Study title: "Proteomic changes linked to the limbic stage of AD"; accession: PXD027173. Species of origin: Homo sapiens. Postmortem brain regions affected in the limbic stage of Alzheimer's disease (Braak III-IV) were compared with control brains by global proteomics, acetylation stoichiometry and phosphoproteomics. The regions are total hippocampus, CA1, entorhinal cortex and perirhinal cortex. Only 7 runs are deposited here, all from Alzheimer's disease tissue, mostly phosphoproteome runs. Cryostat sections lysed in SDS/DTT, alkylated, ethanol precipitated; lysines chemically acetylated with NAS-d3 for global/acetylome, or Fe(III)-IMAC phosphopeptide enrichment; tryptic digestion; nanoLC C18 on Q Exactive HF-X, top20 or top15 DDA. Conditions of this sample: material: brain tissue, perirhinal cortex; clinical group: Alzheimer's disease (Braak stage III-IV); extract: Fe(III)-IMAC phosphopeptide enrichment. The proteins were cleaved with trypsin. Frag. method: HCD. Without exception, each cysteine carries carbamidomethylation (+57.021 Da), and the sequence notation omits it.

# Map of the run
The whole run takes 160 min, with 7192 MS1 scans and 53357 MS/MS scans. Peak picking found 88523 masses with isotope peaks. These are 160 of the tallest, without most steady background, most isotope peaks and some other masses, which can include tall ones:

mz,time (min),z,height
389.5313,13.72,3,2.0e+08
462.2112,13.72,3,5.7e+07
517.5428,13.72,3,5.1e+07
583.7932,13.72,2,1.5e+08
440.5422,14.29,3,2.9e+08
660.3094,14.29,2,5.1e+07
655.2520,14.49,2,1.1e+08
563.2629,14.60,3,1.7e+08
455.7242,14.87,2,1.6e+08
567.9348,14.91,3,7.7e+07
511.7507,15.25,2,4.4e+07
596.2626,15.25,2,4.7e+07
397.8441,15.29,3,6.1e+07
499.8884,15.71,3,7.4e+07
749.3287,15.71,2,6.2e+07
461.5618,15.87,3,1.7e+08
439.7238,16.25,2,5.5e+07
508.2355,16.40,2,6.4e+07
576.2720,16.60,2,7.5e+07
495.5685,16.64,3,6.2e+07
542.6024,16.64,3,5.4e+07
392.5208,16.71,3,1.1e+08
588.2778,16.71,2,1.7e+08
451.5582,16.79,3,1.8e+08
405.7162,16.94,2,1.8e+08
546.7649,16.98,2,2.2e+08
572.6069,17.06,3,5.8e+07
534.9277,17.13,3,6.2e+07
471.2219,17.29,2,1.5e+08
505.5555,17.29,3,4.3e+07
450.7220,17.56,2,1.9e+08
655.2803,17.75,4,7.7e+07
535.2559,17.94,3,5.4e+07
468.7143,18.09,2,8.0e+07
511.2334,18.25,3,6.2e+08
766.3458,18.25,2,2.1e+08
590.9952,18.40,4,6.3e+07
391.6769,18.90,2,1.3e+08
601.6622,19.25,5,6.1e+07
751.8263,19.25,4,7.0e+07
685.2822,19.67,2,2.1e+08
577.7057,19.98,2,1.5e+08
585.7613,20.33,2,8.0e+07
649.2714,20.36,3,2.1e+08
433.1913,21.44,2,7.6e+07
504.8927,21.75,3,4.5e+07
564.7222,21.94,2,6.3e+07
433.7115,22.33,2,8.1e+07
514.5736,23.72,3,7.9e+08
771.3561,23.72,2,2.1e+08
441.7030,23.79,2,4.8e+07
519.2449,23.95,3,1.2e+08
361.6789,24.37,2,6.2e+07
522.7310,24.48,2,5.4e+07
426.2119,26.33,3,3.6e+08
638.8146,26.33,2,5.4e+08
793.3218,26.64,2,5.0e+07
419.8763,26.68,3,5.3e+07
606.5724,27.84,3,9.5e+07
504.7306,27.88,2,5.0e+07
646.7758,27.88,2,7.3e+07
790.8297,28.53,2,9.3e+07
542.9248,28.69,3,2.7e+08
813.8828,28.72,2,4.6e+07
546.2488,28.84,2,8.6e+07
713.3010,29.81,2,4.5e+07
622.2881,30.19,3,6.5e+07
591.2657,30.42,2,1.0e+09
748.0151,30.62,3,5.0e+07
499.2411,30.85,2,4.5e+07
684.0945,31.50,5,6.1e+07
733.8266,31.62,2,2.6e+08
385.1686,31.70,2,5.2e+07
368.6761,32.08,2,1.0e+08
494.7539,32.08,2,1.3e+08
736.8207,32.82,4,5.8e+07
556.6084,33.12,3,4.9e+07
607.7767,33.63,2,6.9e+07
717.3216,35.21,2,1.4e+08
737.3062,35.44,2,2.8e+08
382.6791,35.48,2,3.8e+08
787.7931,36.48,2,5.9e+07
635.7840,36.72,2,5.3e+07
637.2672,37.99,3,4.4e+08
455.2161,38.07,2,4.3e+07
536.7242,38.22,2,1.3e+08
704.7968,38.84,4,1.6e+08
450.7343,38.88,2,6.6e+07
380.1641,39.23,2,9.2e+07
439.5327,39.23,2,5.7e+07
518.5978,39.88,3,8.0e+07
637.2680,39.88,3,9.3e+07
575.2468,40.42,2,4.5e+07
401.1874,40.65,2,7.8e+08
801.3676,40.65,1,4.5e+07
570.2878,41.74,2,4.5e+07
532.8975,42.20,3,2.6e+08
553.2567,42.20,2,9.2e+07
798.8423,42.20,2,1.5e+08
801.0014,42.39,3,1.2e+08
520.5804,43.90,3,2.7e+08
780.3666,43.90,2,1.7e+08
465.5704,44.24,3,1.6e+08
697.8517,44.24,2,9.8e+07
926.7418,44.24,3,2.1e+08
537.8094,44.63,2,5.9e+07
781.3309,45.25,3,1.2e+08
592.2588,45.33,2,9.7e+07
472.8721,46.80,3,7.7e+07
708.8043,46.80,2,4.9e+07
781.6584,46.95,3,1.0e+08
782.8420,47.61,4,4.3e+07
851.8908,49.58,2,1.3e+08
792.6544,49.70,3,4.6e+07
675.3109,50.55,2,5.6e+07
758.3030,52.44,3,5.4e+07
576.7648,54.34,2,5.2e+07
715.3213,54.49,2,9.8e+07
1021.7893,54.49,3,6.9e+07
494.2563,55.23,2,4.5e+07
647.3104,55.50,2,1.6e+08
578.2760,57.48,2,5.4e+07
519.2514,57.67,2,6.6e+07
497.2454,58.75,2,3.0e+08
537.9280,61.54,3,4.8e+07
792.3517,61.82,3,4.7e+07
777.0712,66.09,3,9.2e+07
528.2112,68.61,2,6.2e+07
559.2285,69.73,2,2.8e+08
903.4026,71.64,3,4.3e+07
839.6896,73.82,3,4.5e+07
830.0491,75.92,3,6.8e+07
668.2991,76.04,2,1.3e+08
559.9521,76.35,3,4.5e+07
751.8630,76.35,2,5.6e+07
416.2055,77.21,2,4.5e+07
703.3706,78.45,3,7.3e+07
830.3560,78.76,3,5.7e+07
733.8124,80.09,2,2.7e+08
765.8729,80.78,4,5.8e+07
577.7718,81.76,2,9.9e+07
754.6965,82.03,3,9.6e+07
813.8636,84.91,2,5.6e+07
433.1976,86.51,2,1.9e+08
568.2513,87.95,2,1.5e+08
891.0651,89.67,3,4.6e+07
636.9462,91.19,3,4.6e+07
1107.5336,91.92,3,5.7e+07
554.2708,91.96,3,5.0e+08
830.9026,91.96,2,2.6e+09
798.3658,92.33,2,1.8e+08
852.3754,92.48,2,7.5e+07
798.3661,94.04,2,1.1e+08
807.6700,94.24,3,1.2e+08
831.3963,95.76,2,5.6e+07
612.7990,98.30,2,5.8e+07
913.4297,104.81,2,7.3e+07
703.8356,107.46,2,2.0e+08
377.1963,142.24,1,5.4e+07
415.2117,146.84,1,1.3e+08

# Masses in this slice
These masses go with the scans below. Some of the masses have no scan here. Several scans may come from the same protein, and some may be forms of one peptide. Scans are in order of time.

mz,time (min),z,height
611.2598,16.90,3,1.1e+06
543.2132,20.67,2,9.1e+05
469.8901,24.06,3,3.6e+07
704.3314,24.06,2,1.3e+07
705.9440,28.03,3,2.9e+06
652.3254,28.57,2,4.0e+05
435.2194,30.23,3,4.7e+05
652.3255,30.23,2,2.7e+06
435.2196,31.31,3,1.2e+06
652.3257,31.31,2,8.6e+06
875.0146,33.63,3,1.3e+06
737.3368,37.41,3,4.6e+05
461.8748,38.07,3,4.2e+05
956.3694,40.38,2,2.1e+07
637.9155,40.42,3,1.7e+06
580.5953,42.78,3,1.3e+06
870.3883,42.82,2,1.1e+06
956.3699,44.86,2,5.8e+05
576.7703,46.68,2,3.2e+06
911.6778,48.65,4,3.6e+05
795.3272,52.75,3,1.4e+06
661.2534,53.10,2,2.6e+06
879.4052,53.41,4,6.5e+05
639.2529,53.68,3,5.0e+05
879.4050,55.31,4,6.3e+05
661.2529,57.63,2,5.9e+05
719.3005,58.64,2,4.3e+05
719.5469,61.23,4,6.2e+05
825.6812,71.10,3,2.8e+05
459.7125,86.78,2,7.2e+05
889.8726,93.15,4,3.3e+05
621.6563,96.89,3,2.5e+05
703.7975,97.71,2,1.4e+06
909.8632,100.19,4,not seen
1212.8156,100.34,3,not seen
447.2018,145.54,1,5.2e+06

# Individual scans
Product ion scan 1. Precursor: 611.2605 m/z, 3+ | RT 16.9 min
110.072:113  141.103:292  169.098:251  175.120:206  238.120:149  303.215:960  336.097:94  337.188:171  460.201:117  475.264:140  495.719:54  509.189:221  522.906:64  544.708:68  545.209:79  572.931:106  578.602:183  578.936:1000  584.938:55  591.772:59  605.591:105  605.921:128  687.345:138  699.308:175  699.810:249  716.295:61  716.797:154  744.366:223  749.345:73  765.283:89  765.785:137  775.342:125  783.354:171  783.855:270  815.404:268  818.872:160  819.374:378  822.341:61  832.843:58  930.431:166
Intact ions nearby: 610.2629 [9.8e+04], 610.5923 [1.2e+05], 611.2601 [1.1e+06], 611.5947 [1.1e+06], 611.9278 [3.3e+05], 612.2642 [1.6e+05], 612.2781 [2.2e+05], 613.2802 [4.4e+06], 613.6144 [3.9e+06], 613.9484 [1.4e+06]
Ion assignments:
y1: 175.120
y2: 303.215
y4: 475.264
y6: 687.345
y7: 744.366
y8: 815.404
y9: 930.431
y13^2+: 699.308
b2: 169.098
b3: 336.097
b7: 765.283
b9^2+: 509.189
b10^2+: 544.708
y15-H3PO4^2+: 783.354
y16-H3PO4^2+: 818.872
b3-H3PO4: 238.120
b4-H3PO4: 337.188
b9-H3PO4^2+: 460.201
b10-H3PO4^2+: 495.719
b15-H3PO4^2+: 716.295
a2: 141.103
precursor-H3PO4^3+: 578.602
precursor-NH3^3+: 605.591
imm(H): 110.072
b10^2+ iso1: 545.209
precursor-NH3^3+ iso1: 605.921
y13^2+ iso1: 699.810
y15-H3PO4^2+ iso1: 783.855
Suggested sequence: PAS(+79.97)VSENHDAGPDGDKR (0.99)

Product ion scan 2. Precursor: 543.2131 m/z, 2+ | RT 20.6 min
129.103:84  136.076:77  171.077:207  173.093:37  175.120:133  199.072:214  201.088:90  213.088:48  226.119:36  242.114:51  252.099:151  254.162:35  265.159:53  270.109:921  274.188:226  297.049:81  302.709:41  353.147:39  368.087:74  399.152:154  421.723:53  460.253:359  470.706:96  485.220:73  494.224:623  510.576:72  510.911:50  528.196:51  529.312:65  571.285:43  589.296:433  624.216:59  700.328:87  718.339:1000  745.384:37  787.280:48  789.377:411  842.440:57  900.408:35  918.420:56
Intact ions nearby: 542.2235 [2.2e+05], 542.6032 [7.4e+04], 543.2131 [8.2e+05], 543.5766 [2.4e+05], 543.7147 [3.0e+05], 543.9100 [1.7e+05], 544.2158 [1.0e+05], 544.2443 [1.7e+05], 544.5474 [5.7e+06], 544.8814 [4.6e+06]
Ion assignments:
y1: 175.120
y2: 274.188
y4: 460.253
y5: 589.296
y6: 718.339
y7: 789.377
y8: 918.420
b2: 297.049
b3: 368.087
y5-H2O: 571.285
y6-H2O: 700.328
y8-H2O: 900.408
b2-H3PO4: 199.072
b3-H3PO4: 270.109
b4-H3PO4: 399.152
b5-H3PO4: 528.196
precursor-H3PO4^2+: 494.224
internal EA-CO: 173.093
internal EA: 201.088
Suggested sequence: S(+79.97)EAEEGEVR (0.99)

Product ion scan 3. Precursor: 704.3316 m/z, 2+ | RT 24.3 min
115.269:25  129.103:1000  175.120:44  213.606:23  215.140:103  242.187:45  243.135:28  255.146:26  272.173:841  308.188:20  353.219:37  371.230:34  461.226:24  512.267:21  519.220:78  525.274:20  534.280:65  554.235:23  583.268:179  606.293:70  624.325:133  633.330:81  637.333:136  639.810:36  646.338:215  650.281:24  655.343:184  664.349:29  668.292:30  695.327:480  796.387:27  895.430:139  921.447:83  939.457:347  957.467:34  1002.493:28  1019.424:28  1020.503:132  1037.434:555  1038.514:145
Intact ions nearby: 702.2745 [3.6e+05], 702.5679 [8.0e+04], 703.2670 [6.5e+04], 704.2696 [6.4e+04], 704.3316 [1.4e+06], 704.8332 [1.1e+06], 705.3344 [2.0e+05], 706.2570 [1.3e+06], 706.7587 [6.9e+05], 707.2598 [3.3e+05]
Ion assignments:
y1: 175.120
y2: 272.173
y4: 554.235
y8: 1037.434
y8^2+: 519.220
y9^2+: 583.268
y10^2+: 639.810
b2: 243.135
b3: 371.230
y2-NH3: 255.146
y8-H3PO4: 939.457
y8-H2O: 1019.424
y9-H3PO4^2+: 534.280
b3-H2O: 353.219
b9-H3PO4: 1038.514
a2: 215.140
precursor-H3PO4^2+: 655.343
precursor-H2O^2+: 695.327
internal LK: 242.187
Suggested sequence: ELKPEQETT(+79.97)PR (0.90) or ELKPEQET(+79.97)TPR (0.05)

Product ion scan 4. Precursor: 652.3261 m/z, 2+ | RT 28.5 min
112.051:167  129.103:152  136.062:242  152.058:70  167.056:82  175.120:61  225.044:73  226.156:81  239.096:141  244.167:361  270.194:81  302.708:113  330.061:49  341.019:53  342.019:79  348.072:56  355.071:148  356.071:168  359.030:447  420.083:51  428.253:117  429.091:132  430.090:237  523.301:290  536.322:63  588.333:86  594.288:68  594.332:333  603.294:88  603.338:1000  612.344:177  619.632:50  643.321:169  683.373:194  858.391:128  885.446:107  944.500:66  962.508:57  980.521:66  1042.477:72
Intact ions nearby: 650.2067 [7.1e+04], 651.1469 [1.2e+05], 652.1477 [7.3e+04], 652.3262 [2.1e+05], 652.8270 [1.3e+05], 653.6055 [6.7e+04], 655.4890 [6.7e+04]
Ion assignments:
y2: 244.167
y4: 428.253
y7: 683.373
b2: 270.194
y1-H2O: 129.103
y2-H2O: 226.156
b5-H3PO4: 523.301
b8-H2O: 858.391
b10-H3PO4: 962.508
b10-H2O: 1042.477
precursor-H3PO4^2+: 603.338
precursor-H2O^2+: 643.321
Suggested sequence: RLPSS(+79.97)PASPSPK (0.70) or RLPS(+79.97)SPASPSPK (0.20)

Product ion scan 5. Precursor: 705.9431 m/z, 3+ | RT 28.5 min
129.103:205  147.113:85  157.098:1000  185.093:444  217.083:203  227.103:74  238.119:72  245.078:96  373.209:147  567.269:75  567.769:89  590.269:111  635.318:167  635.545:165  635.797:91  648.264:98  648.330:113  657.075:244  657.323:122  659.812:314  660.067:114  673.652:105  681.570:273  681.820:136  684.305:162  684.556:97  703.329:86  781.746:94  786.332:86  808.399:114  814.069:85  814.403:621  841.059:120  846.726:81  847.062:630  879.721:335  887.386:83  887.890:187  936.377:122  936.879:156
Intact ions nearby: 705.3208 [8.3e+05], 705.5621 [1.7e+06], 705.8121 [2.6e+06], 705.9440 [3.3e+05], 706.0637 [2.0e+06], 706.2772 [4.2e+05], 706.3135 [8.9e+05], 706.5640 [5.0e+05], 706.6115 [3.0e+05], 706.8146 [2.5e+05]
Ion assignments:
y17^2+: 936.377
b2: 245.078
y17-H3PO4^2+: 887.386
a2: 217.083
y17^2+ iso1: 936.879
Suggested sequence: DEDGES(+79.97)GGQRSEAEEGEVR (0.30) or DEDGESGGQRS(+79.97)EAEEGEVR (0.25)

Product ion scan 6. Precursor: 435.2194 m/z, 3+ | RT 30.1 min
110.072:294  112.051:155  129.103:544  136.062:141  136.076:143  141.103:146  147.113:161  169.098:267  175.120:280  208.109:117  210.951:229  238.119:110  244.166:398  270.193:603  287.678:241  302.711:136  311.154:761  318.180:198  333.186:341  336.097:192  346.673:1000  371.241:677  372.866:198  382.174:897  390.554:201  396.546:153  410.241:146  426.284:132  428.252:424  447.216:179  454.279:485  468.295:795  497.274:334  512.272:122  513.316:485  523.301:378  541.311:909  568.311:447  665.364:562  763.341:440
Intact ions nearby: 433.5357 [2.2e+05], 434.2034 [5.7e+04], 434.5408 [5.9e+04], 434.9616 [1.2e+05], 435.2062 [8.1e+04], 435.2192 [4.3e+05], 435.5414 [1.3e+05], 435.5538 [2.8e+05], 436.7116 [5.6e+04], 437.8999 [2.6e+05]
Ion assignments:
y1: 147.113
y2: 244.166
y4: 428.252
y7: 763.341
y7^2+: 382.174
b2: 270.193
b4: 454.279
b5: 541.311
y1-H2O: 129.103
y4-H2O: 410.241
y5-H3PO4: 497.274
y6-H3PO4: 568.311
y7-H3PO4: 665.364
y7-H3PO4^2+: 333.186
b3-H2O^2+: 175.120
b5-H2O: 523.301
a4: 426.284
a5: 513.316
internal PA-CO: 141.103
internal PA: 169.098
internal PAS(+79.97): 336.097
Suggested sequence: RLPSSPAS(+79.97)PSPK (0.95)

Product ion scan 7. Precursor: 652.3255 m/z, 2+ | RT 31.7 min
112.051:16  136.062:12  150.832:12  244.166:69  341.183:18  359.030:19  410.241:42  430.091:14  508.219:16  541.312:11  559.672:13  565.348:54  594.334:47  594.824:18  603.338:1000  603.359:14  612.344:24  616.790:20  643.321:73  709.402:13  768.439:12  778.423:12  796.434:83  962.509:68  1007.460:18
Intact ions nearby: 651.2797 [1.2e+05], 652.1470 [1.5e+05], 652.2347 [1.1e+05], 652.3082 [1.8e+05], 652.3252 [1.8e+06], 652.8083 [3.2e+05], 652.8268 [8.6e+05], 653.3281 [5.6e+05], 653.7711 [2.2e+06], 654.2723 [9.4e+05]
Ion assignments:
y2: 244.166
y4: 508.219
b5: 541.312
b7: 709.402
b8: 796.434
y4-H3PO4: 410.241
b8-H2O: 778.423
b10-H3PO4: 962.509
a8: 768.439
precursor-H3PO4^2+: 603.338
precursor-H2O^2+: 643.321
Suggested sequence: RLPSSPASPS(+79.97)PK (0.90)

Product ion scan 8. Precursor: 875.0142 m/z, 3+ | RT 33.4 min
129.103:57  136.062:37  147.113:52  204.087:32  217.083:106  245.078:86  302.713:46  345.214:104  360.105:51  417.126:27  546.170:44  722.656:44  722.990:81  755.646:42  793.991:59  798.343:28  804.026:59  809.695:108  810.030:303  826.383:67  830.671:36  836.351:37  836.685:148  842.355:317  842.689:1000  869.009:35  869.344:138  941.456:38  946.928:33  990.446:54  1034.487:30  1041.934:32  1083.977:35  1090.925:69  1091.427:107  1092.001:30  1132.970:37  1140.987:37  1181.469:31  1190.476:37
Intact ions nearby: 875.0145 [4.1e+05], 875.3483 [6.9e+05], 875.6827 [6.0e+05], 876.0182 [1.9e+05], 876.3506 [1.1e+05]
Ion assignments:
y1: 147.113
y3: 345.214
b2: 245.078
b3: 360.105
b4: 417.126
b5: 546.170
y1-H2O: 129.103
y17-H3PO4^2+: 946.928
y18-H3PO4^2+: 990.446
y21-H3PO4^2+: 1140.987
y21-NH3^2+: 1181.469
b20-H3PO4^2+: 1090.925
a2: 217.083
precursor-H3PO4^3+: 842.355
precursor-H2O^3+: 869.009
precursor-NH3^3+: 869.344
b20-H3PO4^2+ iso1: 1091.427
Suggested sequence: DEDGESGGQRS(+79.97)EAEEGEVRT(+79.97)PTK (0.75) or DEDGES(+79.97)GGQRSEAEEGEVRT(+79.97)PTK (0.10)

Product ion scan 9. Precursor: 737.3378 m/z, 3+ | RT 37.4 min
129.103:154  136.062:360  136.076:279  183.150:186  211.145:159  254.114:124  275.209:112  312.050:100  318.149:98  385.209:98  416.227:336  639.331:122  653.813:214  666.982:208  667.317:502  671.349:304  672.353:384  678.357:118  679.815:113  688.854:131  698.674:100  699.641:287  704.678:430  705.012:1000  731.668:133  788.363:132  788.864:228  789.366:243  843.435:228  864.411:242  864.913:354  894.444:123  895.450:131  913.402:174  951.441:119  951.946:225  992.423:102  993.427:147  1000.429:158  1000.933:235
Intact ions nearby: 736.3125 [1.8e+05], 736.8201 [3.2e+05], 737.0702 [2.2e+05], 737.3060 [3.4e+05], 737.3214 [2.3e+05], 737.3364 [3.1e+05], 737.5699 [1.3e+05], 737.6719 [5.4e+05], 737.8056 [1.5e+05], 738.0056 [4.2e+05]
Ion assignments:
y7: 843.435
y11^2+: 653.813
y16^2+: 913.402
y18^2+: 1000.429
y19^3+: 699.641
b2: 211.145
b4: 385.209
y16-H3PO4^2+: 864.411
y18-H3PO4^2+: 951.441
a2: 183.150
precursor-H3PO4^3+: 704.678
precursor-NH3^3+: 731.668
precursor-H3PO4^3+ iso1: 705.012
y16-H3PO4^2+ iso1: 864.913
y18-H3PO4^2+ iso1: 951.946
y18^2+ iso1: 1000.933
Suggested sequence: LPSSPASPS(+79.97)PKGT(+79.97)PEKANER (0.35) or LPSSPAS(+79.97)PSPKGT(+79.97)PEKANER (0.20)

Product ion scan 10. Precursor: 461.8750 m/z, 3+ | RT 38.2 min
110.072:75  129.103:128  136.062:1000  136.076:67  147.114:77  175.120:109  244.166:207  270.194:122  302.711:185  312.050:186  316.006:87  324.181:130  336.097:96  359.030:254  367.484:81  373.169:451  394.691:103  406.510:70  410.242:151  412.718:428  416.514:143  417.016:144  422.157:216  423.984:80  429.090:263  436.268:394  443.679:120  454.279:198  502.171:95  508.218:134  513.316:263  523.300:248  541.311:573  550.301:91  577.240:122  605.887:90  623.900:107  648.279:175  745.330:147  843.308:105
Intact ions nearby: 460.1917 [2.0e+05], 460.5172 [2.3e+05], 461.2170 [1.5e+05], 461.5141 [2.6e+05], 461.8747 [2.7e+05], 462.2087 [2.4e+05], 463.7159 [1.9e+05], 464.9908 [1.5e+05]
Against scan 7, the neutral mass is about 79.97 Da heavier. The peaks in common include that scan's b5, y2 and y4.
Ion assignments:
y1: 147.114
y2: 244.166
y4: 508.218
y7: 843.308
y7^2+: 422.157
b2: 270.194
b4: 454.279
b5: 541.311
y1-H2O: 129.103
y4-H3PO4: 410.242
y5-H3PO4: 577.240
y6-H3PO4: 648.279
y7-H3PO4: 745.330
y7-H3PO4^2+: 373.169
b3-H2O^2+: 175.120
b4-H2O: 436.268
b5-H2O: 523.300
a5: 513.316
internal PAS(+79.97): 336.097
Suggested sequence: RLPSSPAS(+79.97)PS(+79.97)PK (0.99)

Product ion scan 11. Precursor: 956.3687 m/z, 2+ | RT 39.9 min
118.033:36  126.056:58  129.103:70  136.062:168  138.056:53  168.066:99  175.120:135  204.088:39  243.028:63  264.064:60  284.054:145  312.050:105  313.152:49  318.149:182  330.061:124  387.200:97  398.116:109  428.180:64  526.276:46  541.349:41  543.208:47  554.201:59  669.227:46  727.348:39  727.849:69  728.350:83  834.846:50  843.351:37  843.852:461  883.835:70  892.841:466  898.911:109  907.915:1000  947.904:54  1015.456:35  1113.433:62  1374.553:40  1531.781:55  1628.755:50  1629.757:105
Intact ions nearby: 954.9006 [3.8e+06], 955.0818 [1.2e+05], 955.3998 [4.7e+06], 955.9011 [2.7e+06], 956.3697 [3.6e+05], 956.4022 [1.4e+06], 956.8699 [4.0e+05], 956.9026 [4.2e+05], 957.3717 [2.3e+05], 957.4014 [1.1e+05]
Ion assignments:
y1: 175.120
y3: 387.200
y4: 554.201
y5: 669.227
b4: 313.152
y16-H3PO4^2+: 843.351
y16-NH3^2+: 883.835
Suggested sequence: GAPSQDDESGGIEDS(+79.97)PDR (0.90)

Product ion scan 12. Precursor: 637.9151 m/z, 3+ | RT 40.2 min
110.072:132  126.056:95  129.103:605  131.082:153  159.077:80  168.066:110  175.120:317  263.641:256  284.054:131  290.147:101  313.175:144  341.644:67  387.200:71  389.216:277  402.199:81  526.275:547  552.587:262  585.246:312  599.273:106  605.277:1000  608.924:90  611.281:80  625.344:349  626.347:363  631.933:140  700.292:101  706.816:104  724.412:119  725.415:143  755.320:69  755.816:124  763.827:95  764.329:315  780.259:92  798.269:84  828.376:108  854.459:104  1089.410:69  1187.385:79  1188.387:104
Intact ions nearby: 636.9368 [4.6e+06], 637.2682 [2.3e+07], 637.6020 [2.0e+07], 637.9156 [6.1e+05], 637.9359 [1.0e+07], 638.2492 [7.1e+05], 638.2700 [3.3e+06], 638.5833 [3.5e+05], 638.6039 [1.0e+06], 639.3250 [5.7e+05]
Ion assignments:
y1: 175.120
y2: 290.147
y3: 387.200
y6: 798.269
y6-H3PO4: 700.292
y6-H2O: 780.259
Suggested sequence: GAPSQDDESGGIEDS(+79.97)PDR (0.60)

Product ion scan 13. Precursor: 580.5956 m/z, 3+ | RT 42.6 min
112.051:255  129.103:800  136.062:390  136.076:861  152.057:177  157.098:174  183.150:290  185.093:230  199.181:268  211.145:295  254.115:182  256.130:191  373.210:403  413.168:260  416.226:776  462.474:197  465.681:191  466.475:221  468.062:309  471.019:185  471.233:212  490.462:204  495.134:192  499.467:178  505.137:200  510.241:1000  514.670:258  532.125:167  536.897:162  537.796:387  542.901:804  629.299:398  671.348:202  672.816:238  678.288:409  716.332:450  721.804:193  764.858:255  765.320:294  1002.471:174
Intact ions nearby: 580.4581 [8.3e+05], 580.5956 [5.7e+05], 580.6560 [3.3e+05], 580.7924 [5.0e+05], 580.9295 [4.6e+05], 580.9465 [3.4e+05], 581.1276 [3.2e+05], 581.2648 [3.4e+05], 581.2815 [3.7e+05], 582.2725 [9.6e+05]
Ion assignments:
y3: 373.210
y12^2+: 678.288
y13^2+: 721.804
y14^2+: 765.320
y15^3+: 542.901
b2: 211.145
y1-H2O: 129.103
y9-H3PO4: 1002.471
y12-H3PO4^2+: 629.299
y13-H3PO4^2+: 672.816
y14-H3PO4^2+: 716.332
y15-H3PO4^2+: 764.858
a2: 183.150
internal SPA: 256.130
Suggested sequence: LPSSPASPS(+79.97)PKGT(+79.97)PEK (0.65) or LPSSPAS(+79.97)PSPKGT(+79.97)PEK (0.15) or LPSSPAS(+79.97)PS(+79.97)PKGTPEK (0.10)

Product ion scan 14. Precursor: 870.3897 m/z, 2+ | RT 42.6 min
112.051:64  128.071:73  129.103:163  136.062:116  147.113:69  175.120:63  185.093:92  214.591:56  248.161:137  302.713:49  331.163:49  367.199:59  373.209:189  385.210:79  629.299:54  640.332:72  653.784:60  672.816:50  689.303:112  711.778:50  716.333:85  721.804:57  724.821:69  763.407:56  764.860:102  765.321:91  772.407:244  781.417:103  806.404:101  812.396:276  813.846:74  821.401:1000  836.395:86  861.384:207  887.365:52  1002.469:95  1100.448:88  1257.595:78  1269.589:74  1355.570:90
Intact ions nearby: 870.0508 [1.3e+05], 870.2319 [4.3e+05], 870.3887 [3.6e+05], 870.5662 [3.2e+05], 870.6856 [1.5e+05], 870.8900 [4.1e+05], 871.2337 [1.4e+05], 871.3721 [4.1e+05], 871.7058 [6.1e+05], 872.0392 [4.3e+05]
Ion assignments:
y1: 147.113
y3: 373.209
y7: 836.395
y9: 1100.448
y12: 1355.570
y13^2+: 721.804
y14^2+: 765.321
y15^2+: 813.846
b4: 385.210
b7: 640.332
y1-H2O: 129.103
y9-H3PO4: 1002.469
y12-H3PO4: 1257.595
y12-H3PO4^2+: 629.299
y13-H3PO4^2+: 672.816
y14-H3PO4^2+: 716.333
y15-H3PO4^2+: 764.860
b4-H2O: 367.199
b9-H3PO4: 806.404
b13-H3PO4: 1269.589
precursor-H3PO4^2+: 821.401
precursor-H2O^2+: 861.384
internal PS: 185.093
Suggested sequence: LPSSPASPS(+79.97)PKGT(+79.97)PEK (0.99)

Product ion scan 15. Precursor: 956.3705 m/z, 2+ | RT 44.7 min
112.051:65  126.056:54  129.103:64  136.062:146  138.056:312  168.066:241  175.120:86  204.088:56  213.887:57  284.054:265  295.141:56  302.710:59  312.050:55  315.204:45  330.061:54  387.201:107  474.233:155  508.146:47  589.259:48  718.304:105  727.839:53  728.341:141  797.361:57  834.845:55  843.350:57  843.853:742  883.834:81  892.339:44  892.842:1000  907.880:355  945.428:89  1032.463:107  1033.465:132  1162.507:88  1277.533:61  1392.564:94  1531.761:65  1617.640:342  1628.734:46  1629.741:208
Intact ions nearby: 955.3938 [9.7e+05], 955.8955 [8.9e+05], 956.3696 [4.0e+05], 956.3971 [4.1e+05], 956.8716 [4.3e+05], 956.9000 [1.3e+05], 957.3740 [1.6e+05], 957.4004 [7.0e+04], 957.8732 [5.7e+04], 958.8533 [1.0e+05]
Ion assignments:
y1: 175.120
y3: 387.201
y4: 474.233
y5: 589.259
y6: 718.304
y9: 945.428
y10: 1032.463
y16^2+: 892.339
y16-H3PO4^2+: 843.350
y16-NH3^2+: 883.834
b4-H3PO4: 295.141
y10 iso1: 1033.465
Suggested sequence: GAPS(+79.97)QDDESGGIEDSPDR (0.90) or GAPSQDDES(+79.97)GGIEDSPDR (0.05)

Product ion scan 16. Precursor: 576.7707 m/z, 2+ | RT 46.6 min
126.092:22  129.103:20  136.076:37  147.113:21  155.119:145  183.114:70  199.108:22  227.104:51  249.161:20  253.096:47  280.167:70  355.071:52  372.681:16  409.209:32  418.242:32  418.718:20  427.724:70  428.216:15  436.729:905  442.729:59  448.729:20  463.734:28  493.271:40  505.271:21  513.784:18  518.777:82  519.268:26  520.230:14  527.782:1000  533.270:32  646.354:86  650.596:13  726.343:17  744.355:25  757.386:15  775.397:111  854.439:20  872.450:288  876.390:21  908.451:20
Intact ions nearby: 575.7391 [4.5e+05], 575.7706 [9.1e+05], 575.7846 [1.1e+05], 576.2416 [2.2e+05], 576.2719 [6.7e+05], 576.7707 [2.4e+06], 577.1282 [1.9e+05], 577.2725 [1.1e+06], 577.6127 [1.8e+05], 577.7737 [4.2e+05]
Ion assignments:
y1: 147.113
y3: 418.242
y4: 533.270
y5: 646.354
y6: 775.397
y7: 872.450
y7^2+: 436.729
y8^2+: 493.271
y1-H2O: 129.103
y6-H2O: 757.386
y7-H2O: 854.439
y7-H2O^2+: 427.724
y7-NH3^2+: 428.216
b2-H3PO4: 183.114
b3-H3PO4: 280.167
b4-H3PO4: 409.209
b8-H3PO4: 908.451
a2: 253.096
precursor-H3PO4^2+: 527.782
internal PE-CO: 199.108
internal PE: 227.104
internal PELDRD: 726.343
Suggested sequence: S(+79.97)LPELDRDK (0.99)

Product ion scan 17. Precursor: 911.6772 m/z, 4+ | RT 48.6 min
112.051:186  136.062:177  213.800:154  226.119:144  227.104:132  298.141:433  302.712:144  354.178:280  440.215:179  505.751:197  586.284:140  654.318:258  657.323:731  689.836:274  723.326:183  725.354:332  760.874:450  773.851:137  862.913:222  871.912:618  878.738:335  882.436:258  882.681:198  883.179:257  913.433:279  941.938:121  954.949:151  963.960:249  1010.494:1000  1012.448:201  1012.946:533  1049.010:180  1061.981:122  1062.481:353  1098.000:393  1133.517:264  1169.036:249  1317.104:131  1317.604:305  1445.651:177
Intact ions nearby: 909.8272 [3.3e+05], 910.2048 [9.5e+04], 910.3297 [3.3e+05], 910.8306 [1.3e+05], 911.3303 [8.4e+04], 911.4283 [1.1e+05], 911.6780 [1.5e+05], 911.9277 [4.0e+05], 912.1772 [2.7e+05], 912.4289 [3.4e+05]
Ion assignments:
y14: 1445.651
y14^2+: 723.326
y15^2+: 773.851
y17^2+: 871.912
y19^2+: 1012.946
y20^2+: 1062.481
y21^2+: 1098.000
y22^2+: 1133.517
y23^2+: 1169.036
y26^2+: 1317.604
y26^3+: 878.738
b5: 586.284
b6: 657.323
b8: 882.436
b9: 1010.494
b9^2+: 505.751
b12^2+: 654.318
b13^2+: 689.836
b14^2+: 725.354
b15^2+: 760.874
y17-H2O^2+: 862.913
y18-H3PO4^2+: 913.433
y19-H3PO4^2+: 963.960
y21-H3PO4^2+: 1049.010
b4-NH3: 440.215
internal PQ: 226.119
internal PE: 227.104
internal EAP: 298.141
internal PQQ: 354.178
Suggested sequence: KAQEEAPQQPEAAAAVTT(+79.97)PVTPAGHGHPEAN(+0.98)SNEK (0.65) or KAQEEAPQQPEAAAAVTT(+79.97)PVTPAGHGHPEANSN(+0.98)EK (0.20)

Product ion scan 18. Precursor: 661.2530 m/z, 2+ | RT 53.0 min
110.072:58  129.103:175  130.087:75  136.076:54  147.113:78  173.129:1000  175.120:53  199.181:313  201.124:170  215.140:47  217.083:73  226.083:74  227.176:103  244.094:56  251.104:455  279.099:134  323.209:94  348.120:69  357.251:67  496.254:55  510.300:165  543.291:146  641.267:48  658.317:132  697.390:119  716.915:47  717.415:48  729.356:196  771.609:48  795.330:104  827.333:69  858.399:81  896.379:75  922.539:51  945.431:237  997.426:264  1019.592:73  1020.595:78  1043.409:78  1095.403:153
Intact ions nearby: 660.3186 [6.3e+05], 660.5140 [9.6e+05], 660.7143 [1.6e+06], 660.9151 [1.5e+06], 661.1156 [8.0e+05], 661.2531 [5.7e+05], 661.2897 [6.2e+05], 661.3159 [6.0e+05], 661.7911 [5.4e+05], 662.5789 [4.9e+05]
Ion assignments:
y1: 175.120
y5: 641.267
y7: 827.333
y9: 1043.409
b2: 279.099
y5-H3PO4: 543.291
y6-H3PO4: 658.317
y7-H3PO4: 729.356
y8-H3PO4: 858.399
y9-H3PO4: 945.431
b3-H2O: 348.120
a2: 251.104
internal ADG: 244.094
imm(Y): 136.076
Suggested sequence: DYSEADGLS(+79.97)ER (0.99)

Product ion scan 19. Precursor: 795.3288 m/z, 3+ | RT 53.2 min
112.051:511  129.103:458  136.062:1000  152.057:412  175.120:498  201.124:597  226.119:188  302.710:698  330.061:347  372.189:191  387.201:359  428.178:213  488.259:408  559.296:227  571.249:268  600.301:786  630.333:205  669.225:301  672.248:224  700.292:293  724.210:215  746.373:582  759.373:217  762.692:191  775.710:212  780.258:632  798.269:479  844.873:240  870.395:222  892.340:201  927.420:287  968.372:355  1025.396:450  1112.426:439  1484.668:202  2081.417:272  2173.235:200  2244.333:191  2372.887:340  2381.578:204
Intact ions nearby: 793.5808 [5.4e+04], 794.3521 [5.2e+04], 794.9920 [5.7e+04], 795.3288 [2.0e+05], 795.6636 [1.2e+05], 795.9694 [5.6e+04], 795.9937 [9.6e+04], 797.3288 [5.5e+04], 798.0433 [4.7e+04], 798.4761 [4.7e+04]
Ion assignments:
y1: 175.120
y3: 387.201
y5: 669.225
y6: 798.269
y8: 968.372
y9: 1025.396
y10: 1112.426
y16^2+: 892.340
b6: 600.301
y5-H3PO4: 571.249
y6-H3PO4: 700.292
y6-H2O: 780.258
y8-H3PO4: 870.395
y9-H3PO4: 927.420
a2: 201.124
internal GAP: 226.119
internal N(+0.98)KGA: 372.189
internal PSQD: 428.178
internal PSQDDE: 672.248
Suggested sequence: DLN(+0.98)KGAPSQDDESGGIEDS(+79.97)PDR picked at isotope +1 (0.90)

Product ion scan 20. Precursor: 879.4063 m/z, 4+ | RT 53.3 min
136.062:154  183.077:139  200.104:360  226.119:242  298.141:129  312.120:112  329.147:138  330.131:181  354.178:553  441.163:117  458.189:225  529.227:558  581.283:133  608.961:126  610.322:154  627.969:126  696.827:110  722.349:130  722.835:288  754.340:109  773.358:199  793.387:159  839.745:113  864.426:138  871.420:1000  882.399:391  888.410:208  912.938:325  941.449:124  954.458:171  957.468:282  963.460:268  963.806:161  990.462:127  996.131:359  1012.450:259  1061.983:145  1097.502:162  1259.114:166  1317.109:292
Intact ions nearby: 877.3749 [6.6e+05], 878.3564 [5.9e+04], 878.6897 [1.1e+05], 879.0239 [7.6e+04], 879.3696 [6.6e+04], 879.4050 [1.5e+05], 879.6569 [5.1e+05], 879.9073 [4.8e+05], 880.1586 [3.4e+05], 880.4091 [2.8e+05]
Ion assignments:
y8: 888.410
y14^2+: 722.835
y15^2+: 773.358
y17^2+: 871.420
y17^3+: 581.283
y19^2+: 1012.450
y20^2+: 1061.983
y21^2+: 1097.502
y26^2+: 1317.109
y29^3+: 996.131
b2: 200.104
b3: 329.147
b4: 458.189
b5: 529.227
b7: 754.340
b8: 882.399
y18-H3PO4^2+: 912.938
y19-H3PO4^2+: 963.460
b2-NH3: 183.077
b3-NH3: 312.120
b4-NH3: 441.163
internal PQ: 226.119
internal EAP: 298.141
internal EEA: 330.131
internal PQQ: 354.178
Suggested sequence: AQEEAPQQPEAAAAVTT(+79.97)PVTPAGHGHPEANSNEK (0.90)

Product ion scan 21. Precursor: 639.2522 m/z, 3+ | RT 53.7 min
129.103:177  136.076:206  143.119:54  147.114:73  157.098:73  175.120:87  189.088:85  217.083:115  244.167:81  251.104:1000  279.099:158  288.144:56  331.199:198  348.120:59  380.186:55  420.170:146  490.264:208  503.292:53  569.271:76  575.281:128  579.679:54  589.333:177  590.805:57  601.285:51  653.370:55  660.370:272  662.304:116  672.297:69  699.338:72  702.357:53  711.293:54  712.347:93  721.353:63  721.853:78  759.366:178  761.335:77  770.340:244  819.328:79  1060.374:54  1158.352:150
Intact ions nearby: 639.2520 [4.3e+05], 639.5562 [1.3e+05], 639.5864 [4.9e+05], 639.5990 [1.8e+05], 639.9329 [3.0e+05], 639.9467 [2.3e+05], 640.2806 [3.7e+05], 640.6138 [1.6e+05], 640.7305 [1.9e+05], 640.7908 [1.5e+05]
Ion assignments:
y1: 147.114
y3: 331.199
y12^2+: 711.293
y14^2+: 819.328
b2: 279.099
y1-H2O: 129.103
y3-H2O^2+: 157.098
y10-H3PO4^2+: 569.271
y12-H3PO4^2+: 662.304
y14-H3PO4^2+: 770.340
b3-H2O: 348.120
a2: 251.104
internal SE-CO: 189.088
internal SE: 217.083
imm(Y): 136.076
Suggested sequence: DYSEADGLS(+79.97)ERTT(+79.97)PSK (0.50) or DYSEADGLSERT(+79.97)T(+79.97)PSK (0.20) or DYSEADGLS(+79.97)ERT(+79.97)TPSK (0.10)

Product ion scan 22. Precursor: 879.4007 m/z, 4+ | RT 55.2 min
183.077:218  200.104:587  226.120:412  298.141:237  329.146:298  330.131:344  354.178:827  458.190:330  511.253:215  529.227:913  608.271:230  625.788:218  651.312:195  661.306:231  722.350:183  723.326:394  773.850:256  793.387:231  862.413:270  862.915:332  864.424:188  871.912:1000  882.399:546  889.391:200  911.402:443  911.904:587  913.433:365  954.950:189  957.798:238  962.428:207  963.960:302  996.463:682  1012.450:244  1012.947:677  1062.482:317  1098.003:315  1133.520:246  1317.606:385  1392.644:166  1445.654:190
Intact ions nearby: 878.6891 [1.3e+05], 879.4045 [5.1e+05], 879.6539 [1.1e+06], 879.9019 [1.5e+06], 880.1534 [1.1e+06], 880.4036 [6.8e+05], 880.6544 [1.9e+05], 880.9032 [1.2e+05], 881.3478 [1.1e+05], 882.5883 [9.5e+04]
Ion assignments:
y17^2+: 911.402
y19^2+: 1012.450
b2: 200.104
b3: 329.146
b4: 458.190
b5: 529.227
b8: 882.399
b14: 1392.644
y17-H3PO4^2+: 862.413
b2-NH3: 183.077
b6-H2O: 608.271
b9-NH3: 962.428
internal PAG: 226.120
internal EAP: 298.141
internal EEA: 330.131
internal PQQ: 354.178
internal PEAAAA: 511.253
internal PQQPEA: 651.312
y17-H3PO4^2+ iso1: 862.915
y17^2+ iso1: 911.904
Suggested sequence: AQEEAPQQPEAAAAVTTPVT(+79.97)PAGHGHPEANSNEK (0.50) or AQEEAPQQPEAAAAVTTPVTPAGHGHPEANS(+79.97)NEK (0.10)

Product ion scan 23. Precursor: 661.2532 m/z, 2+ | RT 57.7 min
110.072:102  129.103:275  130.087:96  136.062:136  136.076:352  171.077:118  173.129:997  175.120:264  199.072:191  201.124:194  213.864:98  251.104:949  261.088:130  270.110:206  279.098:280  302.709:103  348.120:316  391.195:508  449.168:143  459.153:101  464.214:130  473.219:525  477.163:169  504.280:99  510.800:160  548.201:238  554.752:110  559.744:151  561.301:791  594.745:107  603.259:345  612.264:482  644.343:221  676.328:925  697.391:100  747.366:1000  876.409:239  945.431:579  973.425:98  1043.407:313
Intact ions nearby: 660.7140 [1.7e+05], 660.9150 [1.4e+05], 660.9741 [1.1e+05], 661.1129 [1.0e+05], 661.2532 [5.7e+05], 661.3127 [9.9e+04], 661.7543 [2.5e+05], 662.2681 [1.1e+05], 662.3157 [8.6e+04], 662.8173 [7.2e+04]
Same precursor as scan 18, but 5 min later. A modification may sit on another residue here, which would move the fragments between the two sites. Recurring here: that scan's b2, y1 and y9.
Ion assignments:
y1: 175.120
y3: 391.195
y4: 504.280
y5: 561.301
y6: 676.328
y7: 747.366
y8: 876.409
y9: 1043.407
b2: 279.098
y9-H3PO4: 945.431
y9-H3PO4^2+: 473.219
y10-H3PO4^2+: 554.752
b2-H2O: 261.088
b3-H3PO4: 348.120
b4-H3PO4: 477.163
b5-H3PO4: 548.201
a2: 251.104
precursor-H3PO4^2+: 612.264
internal LS-CO: 173.129
internal LS: 201.124
imm(Y): 136.076
Suggested sequence: DYS(+79.97)EADGLSER (0.99)

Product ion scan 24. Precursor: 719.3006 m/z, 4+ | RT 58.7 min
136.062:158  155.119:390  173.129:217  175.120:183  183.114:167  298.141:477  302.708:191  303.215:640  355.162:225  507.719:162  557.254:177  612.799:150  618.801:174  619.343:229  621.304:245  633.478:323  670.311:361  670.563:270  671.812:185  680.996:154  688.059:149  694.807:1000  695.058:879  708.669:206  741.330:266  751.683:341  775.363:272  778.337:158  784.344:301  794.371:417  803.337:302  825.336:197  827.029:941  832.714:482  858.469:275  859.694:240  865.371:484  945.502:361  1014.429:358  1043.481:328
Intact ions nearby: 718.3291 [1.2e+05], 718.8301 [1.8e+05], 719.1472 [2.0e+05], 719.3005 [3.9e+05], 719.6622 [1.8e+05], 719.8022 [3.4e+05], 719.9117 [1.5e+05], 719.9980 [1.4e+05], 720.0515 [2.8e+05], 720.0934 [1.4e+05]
Ion assignments:
y1: 175.120
y2: 303.215
y20^3+: 741.330
y21^3+: 784.344
y23^3+: 827.029
y24^3+: 865.371
b2-H3PO4: 183.114
b3-H3PO4: 298.141
b4-H3PO4: 355.162
precursor-H3PO4^4+: 694.807
precursor-H3PO4^4+ iso1: 695.058
Suggested sequence: S(+79.97)LDGAEFSRPASVS(+79.97)ENHDAGPDGDKR (0.35) or S(+79.97)LDGAEFSRPAS(+79.97)VSENHDAGPDGDKR (0.30) or S(+79.97)LDGAEFS(+79.97)RPASVSENHDAGPDGDKR (0.20)

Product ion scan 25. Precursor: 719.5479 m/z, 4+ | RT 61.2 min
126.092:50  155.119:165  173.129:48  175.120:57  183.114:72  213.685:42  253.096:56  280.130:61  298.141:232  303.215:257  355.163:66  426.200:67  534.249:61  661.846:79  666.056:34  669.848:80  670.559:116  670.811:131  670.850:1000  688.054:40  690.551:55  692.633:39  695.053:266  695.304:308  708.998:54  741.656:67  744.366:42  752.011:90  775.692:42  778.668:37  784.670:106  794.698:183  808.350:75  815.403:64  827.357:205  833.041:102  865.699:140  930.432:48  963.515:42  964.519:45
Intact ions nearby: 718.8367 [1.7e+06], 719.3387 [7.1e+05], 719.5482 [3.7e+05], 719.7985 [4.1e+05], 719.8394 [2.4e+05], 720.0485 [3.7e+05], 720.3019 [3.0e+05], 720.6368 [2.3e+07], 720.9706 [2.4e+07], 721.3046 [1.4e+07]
Ion assignments:
y1: 175.120
y2: 303.215
y7: 744.366
y8: 815.403
y9: 930.432
y10^2+: 534.249
y19^3+: 692.633
y20^3+: 741.656
y21^3+: 784.670
y22^3+: 808.350
y23^3+: 827.357
y24^3+: 865.699
b2-H3PO4: 183.114
b3-H3PO4: 298.141
b4-H3PO4: 355.163
b5-H3PO4: 426.200
a2: 253.096
precursor-H3PO4^4+: 695.053
precursor-H3PO4^4+ iso1: 695.304
Suggested sequence: S(+79.97)LDGAEFSRPAS(+79.97)VSEN(+0.98)HDAGPDGDKR (0.45) or S(+79.97)LDGAEFSRPASVS(+79.97)ENHDAGPDGDKR picked at isotope +1 (0.15) or S(+79.97)LDGAEFSRPAS(+79.97)VSENHDAGPDGDKR picked at isotope +1 (0.15) or S(+79.97)LDGAEFS(+79.97)RPASVSENHDAGPDGDKR picked at isotope +1 (0.10)

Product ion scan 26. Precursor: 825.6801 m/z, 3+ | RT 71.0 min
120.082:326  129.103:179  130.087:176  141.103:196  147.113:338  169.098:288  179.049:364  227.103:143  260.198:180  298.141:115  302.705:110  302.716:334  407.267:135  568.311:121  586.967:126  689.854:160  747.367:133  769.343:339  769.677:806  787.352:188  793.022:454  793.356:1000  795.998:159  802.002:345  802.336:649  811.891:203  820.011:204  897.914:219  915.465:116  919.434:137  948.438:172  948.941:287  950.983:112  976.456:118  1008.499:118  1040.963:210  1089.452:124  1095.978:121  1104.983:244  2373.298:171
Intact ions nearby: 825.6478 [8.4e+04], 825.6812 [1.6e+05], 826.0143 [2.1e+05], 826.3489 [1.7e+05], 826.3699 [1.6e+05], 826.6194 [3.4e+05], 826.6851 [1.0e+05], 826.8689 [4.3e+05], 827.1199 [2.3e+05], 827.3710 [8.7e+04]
Ion assignments:
y1: 147.113
y2: 260.198
y3: 407.267
y9^2+: 568.311
y11^2+: 689.854
y12^2+: 747.367
y13^2+: 811.891
y15^2+: 897.914
y16^2+: 948.438
y18^2+: 1089.452
y20^3+: 802.002
b2: 169.098
b3: 298.141
y1-H2O: 129.103
y1-NH3: 130.087
y19-H3PO4^2+: 1104.983
a2: 141.103
precursor-H3PO4^3+: 793.022
precursor-NH3^3+: 820.011
imm(F): 120.082
precursor-H3PO4^3+ iso1: 793.356
y20^3+ iso1: 802.336
y16^2+ iso1: 948.941
Suggested sequence: APES(+79.97)DTGDEDQDQERDTVFLK (0.95)

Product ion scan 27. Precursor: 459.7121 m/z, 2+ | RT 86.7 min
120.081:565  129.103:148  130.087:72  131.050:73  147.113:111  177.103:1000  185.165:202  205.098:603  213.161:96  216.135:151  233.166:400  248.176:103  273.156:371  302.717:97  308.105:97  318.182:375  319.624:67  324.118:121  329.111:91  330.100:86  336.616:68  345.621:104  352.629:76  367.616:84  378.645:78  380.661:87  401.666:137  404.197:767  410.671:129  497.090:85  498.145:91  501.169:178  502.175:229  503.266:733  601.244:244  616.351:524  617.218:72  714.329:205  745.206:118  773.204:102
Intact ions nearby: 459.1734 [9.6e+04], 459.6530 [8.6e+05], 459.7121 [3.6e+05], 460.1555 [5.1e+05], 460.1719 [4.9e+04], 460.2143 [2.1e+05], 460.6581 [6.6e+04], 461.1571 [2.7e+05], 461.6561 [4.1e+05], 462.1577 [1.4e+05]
Ion assignments:
y1: 147.113
y4: 502.175
y5: 601.244
y6: 714.329
b2: 205.098
b3: 318.182
y1-H2O: 129.103
y1-NH3: 130.087
y2-H3PO4: 216.135
y3-H3PO4: 273.156
y4-H3PO4: 404.197
y5-H3PO4: 503.266
y6-H3PO4: 616.351
a2: 177.103
internal LV-CO: 185.165
internal LV: 213.161
imm(F): 120.081
Suggested sequence: GFLVMGS(+79.97)K (0.99)

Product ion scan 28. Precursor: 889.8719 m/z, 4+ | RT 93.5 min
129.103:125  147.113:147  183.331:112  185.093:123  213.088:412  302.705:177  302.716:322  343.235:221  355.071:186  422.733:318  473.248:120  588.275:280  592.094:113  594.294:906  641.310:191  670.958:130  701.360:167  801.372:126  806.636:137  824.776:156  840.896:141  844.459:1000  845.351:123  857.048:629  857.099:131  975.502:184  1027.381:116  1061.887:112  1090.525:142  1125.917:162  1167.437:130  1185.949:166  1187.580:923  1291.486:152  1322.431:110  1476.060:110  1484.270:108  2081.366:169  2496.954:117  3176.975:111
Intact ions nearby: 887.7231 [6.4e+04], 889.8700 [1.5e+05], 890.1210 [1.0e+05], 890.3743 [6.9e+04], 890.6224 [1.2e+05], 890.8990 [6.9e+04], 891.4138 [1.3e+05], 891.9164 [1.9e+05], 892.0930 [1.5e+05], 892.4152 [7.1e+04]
Ion assignments:
y1: 147.113
y3: 343.235
y7: 844.459
y7^2+: 422.733
y8: 975.502
y9: 1090.525
y10: 1187.580
y10^2+: 594.294
b25^2+: 1291.486
y1-H2O: 129.103
b22-H2O^2+: 1125.917
internal PS: 185.093
internal PD: 213.088
Suggested sequence: GAPSQDDESGGIEDS(+79.97)PDRGACSTPDMPQFEPVK (0.35) or GAPS(+79.97)QDDESGGIEDSPDRGACSTPDMPQFEPVK (0.05) or GAPSQDDES(+79.97)GGIEDSPDRGACSTPDMPQFEPVK (0.05) or GAPSQDDESGGIEDSPDRGACST(+79.97)PDMPQFEPVK (0.05)

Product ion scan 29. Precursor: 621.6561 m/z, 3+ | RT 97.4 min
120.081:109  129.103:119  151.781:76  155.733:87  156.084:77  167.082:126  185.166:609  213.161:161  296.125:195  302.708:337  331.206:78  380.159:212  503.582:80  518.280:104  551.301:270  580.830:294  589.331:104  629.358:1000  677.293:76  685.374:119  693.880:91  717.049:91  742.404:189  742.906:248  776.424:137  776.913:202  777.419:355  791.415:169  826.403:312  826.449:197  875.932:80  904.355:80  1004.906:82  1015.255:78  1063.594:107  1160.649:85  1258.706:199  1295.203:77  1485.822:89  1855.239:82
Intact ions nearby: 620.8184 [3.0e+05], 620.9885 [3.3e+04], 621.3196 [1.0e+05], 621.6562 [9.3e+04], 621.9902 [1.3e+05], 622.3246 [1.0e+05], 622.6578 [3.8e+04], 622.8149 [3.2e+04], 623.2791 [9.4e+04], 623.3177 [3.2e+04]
Ion assignments:
y10: 1063.594
y11: 1160.649
y11^2+: 580.830
y12^2+: 629.358
y13^2+: 693.880
y14^2+: 742.404
b2: 213.161
b3: 380.159
y1-H2O: 129.103
y15-H3PO4^2+: 776.913
y16-H3PO4^2+: 826.449
a2: 185.166
imm(F): 120.081
y14^2+ iso1: 742.906
y15-H3PO4^2+ iso1: 777.419
Suggested sequence: LVS(+79.97)PEPPPKGFLVMGSK (0.90)

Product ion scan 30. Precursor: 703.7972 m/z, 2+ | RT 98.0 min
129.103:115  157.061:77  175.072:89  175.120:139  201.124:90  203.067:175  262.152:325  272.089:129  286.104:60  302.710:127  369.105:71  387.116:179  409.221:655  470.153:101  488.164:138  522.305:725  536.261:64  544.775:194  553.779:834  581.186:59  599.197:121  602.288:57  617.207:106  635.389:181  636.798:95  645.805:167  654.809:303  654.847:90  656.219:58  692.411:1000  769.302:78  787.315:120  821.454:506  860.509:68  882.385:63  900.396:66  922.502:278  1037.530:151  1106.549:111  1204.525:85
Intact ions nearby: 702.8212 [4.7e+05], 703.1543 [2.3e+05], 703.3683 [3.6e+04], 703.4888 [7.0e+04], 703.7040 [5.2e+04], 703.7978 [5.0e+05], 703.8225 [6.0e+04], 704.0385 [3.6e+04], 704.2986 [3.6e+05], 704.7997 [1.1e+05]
Ion assignments:
y1: 175.120
y2: 262.152
y3: 409.221
y4: 522.305
y5: 635.389
y6: 692.411
y7: 821.454
y8: 922.502
y9: 1037.530
y10: 1204.525
b2: 203.067
y10-H3PO4: 1106.549
y10-H3PO4^2+: 553.779
b3-H3PO4: 272.089
b4-H3PO4: 387.116
b5-H3PO4: 488.164
b6-H3PO4: 617.207
b8-H3PO4: 787.315
b9-H3PO4: 900.396
a2: 175.072
precursor-H3PO4^2+: 654.809
Suggested sequence: SDS(+79.97)DTEGLLFSR (0.99)

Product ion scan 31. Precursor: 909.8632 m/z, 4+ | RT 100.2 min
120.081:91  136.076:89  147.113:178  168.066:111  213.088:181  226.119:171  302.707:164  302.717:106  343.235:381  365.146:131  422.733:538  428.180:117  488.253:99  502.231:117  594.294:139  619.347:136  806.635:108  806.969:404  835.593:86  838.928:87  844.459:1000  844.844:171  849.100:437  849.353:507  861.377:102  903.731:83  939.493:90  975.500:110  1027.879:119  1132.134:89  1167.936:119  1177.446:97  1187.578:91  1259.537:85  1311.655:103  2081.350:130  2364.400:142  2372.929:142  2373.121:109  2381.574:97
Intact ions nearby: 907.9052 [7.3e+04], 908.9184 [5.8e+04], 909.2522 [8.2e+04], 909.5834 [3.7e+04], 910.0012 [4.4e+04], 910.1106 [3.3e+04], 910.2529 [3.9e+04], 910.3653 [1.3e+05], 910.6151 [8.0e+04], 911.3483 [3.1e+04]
Ion assignments:
y1: 147.113
y3: 343.235
y5: 619.347
y7: 844.459
y7^2+: 422.733
y8: 975.500
y8^2+: 488.253
y10: 1187.578
y10^2+: 594.294
b3: 226.119
internal PD: 213.088
internal PSQD: 428.180
internal PQFE: 502.231
imm(F): 120.081
Suggested sequence: GAPSQDDESGGIEDS(+79.97)PDRGACST(+79.97)PDMPQFEPVK (0.10) or GAPSQDDES(+79.97)GGIEDS(+79.97)PDRGACSTPDMPQFEPVK (0.10) or GAPS(+79.97)QDDESGGIEDS(+79.97)PDRGACSTPDMPQFEPVK (0.10) or GAPSQDDESGGIEDS(+79.97)PDRGACS(+79.97)TPDMPQFEPVK (0.10)

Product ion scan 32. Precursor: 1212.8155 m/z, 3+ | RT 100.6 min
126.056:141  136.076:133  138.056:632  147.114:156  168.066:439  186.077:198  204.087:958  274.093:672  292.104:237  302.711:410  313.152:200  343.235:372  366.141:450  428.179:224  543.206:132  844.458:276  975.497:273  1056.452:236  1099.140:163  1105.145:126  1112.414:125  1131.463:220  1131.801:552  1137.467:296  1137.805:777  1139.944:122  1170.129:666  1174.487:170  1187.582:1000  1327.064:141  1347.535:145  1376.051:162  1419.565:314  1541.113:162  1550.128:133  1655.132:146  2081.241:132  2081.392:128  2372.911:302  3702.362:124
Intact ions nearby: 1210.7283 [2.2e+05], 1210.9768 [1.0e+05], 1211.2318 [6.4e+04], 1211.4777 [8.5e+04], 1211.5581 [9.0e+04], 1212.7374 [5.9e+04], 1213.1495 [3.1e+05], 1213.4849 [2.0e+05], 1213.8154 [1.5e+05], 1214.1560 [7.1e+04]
Ion assignments:
y1: 147.114
y3: 343.235
y7: 844.458
y8: 975.497
y10: 1187.582
y18^2+: 1056.452
y19^2+: 1139.944
y27^2+: 1541.113
y31^3+: 1170.129
b4: 313.152
internal PSQD: 428.179
internal PSQDD: 543.206
Suggested sequence: GAPSQDDESGGIEDS(+79.97)PDRGACST(+79.97)PDMPQFEPVK (0.50) or GAPSQDDESGGIEDS(+79.97)PDRGACS(+79.97)TPDMPQFEPVK (0.30)

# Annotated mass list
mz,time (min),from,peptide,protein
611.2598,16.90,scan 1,PAS(+79.97)VSENHDAGPDGDKR,EPB41L1
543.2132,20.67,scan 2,S(+79.97)EAEEGEVR,EPB41L1
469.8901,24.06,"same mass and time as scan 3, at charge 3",ELKPEQETT(+79.97)PR (site uncertain),EPB41L1
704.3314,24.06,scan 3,ELKPEQETT(+79.97)PR (site uncertain),EPB41L1
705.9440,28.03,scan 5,DEDGES(+79.97)GGQRSEAEEGEVR (only a guess),"EPB41L1, if the peptide is right"
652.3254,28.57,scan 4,RLPSS(+79.97)PASPSPK (site uncertain),EPB41L1
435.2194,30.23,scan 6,RLPSSPAS(+79.97)PSPK,EPB41L1
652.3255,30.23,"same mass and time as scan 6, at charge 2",RLPSSPAS(+79.97)PSPK,EPB41L1
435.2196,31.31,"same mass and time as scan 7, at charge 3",RLPSSPASPS(+79.97)PK,EPB41L1
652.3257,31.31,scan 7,RLPSSPASPS(+79.97)PK,EPB41L1
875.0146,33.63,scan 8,DEDGESGGQRS(+79.97)EAEEGEVRT(+79.97)PTK (site uncertain),EPB41L1
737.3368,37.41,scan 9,LPSSPASPS(+79.97)PKGT(+79.97)PEKANER (only a guess),"EPB41L1, if the peptide is right"
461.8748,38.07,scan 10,RLPSSPAS(+79.97)PS(+79.97)PK,EPB41L1
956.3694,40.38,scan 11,GAPSQDDESGGIEDS(+79.97)PDR,EPB41L1
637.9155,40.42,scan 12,GAPSQDDESGGIEDS(+79.97)PDR (uncertain),"EPB41L1, if the peptide is right"
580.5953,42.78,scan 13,LPSSPASPS(+79.97)PKGT(+79.97)PEK (site uncertain),EPB41L1
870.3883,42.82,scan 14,LPSSPASPS(+79.97)PKGT(+79.97)PEK,EPB41L1
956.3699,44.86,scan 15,GAPS(+79.97)QDDESGGIEDSPDR (site uncertain),EPB41L1
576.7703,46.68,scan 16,S(+79.97)LPELDRDK,EPB41L1
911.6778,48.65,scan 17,KAQEEAPQQPEAAAAVTT(+79.97)PVTPAGHGHPEAN(+0.98)SNEK (uncertain),EPB41L1
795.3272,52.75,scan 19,DLN(+0.98)KGAPSQDDESGGIEDS(+79.97)PDR picked at isotope +1,EPB41L1
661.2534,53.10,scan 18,DYSEADGLS(+79.97)ER,EPB41L1
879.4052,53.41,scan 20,AQEEAPQQPEAAAAVTT(+79.97)PVTPAGHGHPEANSNEK,EPB41L1
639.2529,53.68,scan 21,DYSEADGLS(+79.97)ERTT(+79.97)PSK (uncertain),"EPB41L1, if the peptide is right"
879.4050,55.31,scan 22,AQEEAPQQPEAAAAVTTPVT(+79.97)PAGHGHPEANSNEK (only a guess),"EPB41L1, if the peptide is right"
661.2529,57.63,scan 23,DYS(+79.97)EADGLSER,EPB41L1
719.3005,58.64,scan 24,S(+79.97)LDGAEFSRPASVS(+79.97)ENHDAGPDGDKR (site uncertain),EPB41L1
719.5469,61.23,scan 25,S(+79.97)LDGAEFSRPAS(+79.97)VSEN(+0.98)HDAGPDGDKR (modification uncertain),EPB41L1
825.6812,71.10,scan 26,APES(+79.97)DTGDEDQDQERDTVFLK,EPB41L1
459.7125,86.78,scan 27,GFLVMGS(+79.97)K,EPB41L1
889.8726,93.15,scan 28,GAPSQDDESGGIEDS(+79.97)PDRGACSTPDMPQFEPVK (only a guess),"EPB41L1, if the peptide is right"
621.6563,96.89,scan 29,LVS(+79.97)PEPPPKGFLVMGSK,EPB41L1
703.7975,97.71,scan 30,SDS(+79.97)DTEGLLFSR,EPB41L1
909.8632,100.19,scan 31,GAPSQDDESGGIEDS(+79.97)PDRGACST(+79.97)PDMPQFEPVK (only a guess),"EPB41L1, if the peptide is right"
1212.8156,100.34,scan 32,GAPSQDDESGGIEDS(+79.97)PDRGACST(+79.97)PDMPQFEPVK (site uncertain),EPB41L1
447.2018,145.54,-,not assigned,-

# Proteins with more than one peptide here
- Scans 1, 2, 3, 4, 6, 7, 8, 10, 11, 13, 14, 15, 16, 17, 18, 19, 20, 23, 24, 25, 26, 27, 29, 30 and 32: 18 peptides of Band 4.1-like protein 1 (EPB41L1, Q9H4G0). These scans cover residues 13-47, 67-77, 376-392, 430-478, 481-491, 537-553, 575-595 and 639-696 of its 881 residues. Scans 5, 9, 12, 21, 22, 28 and 31 may belong here too.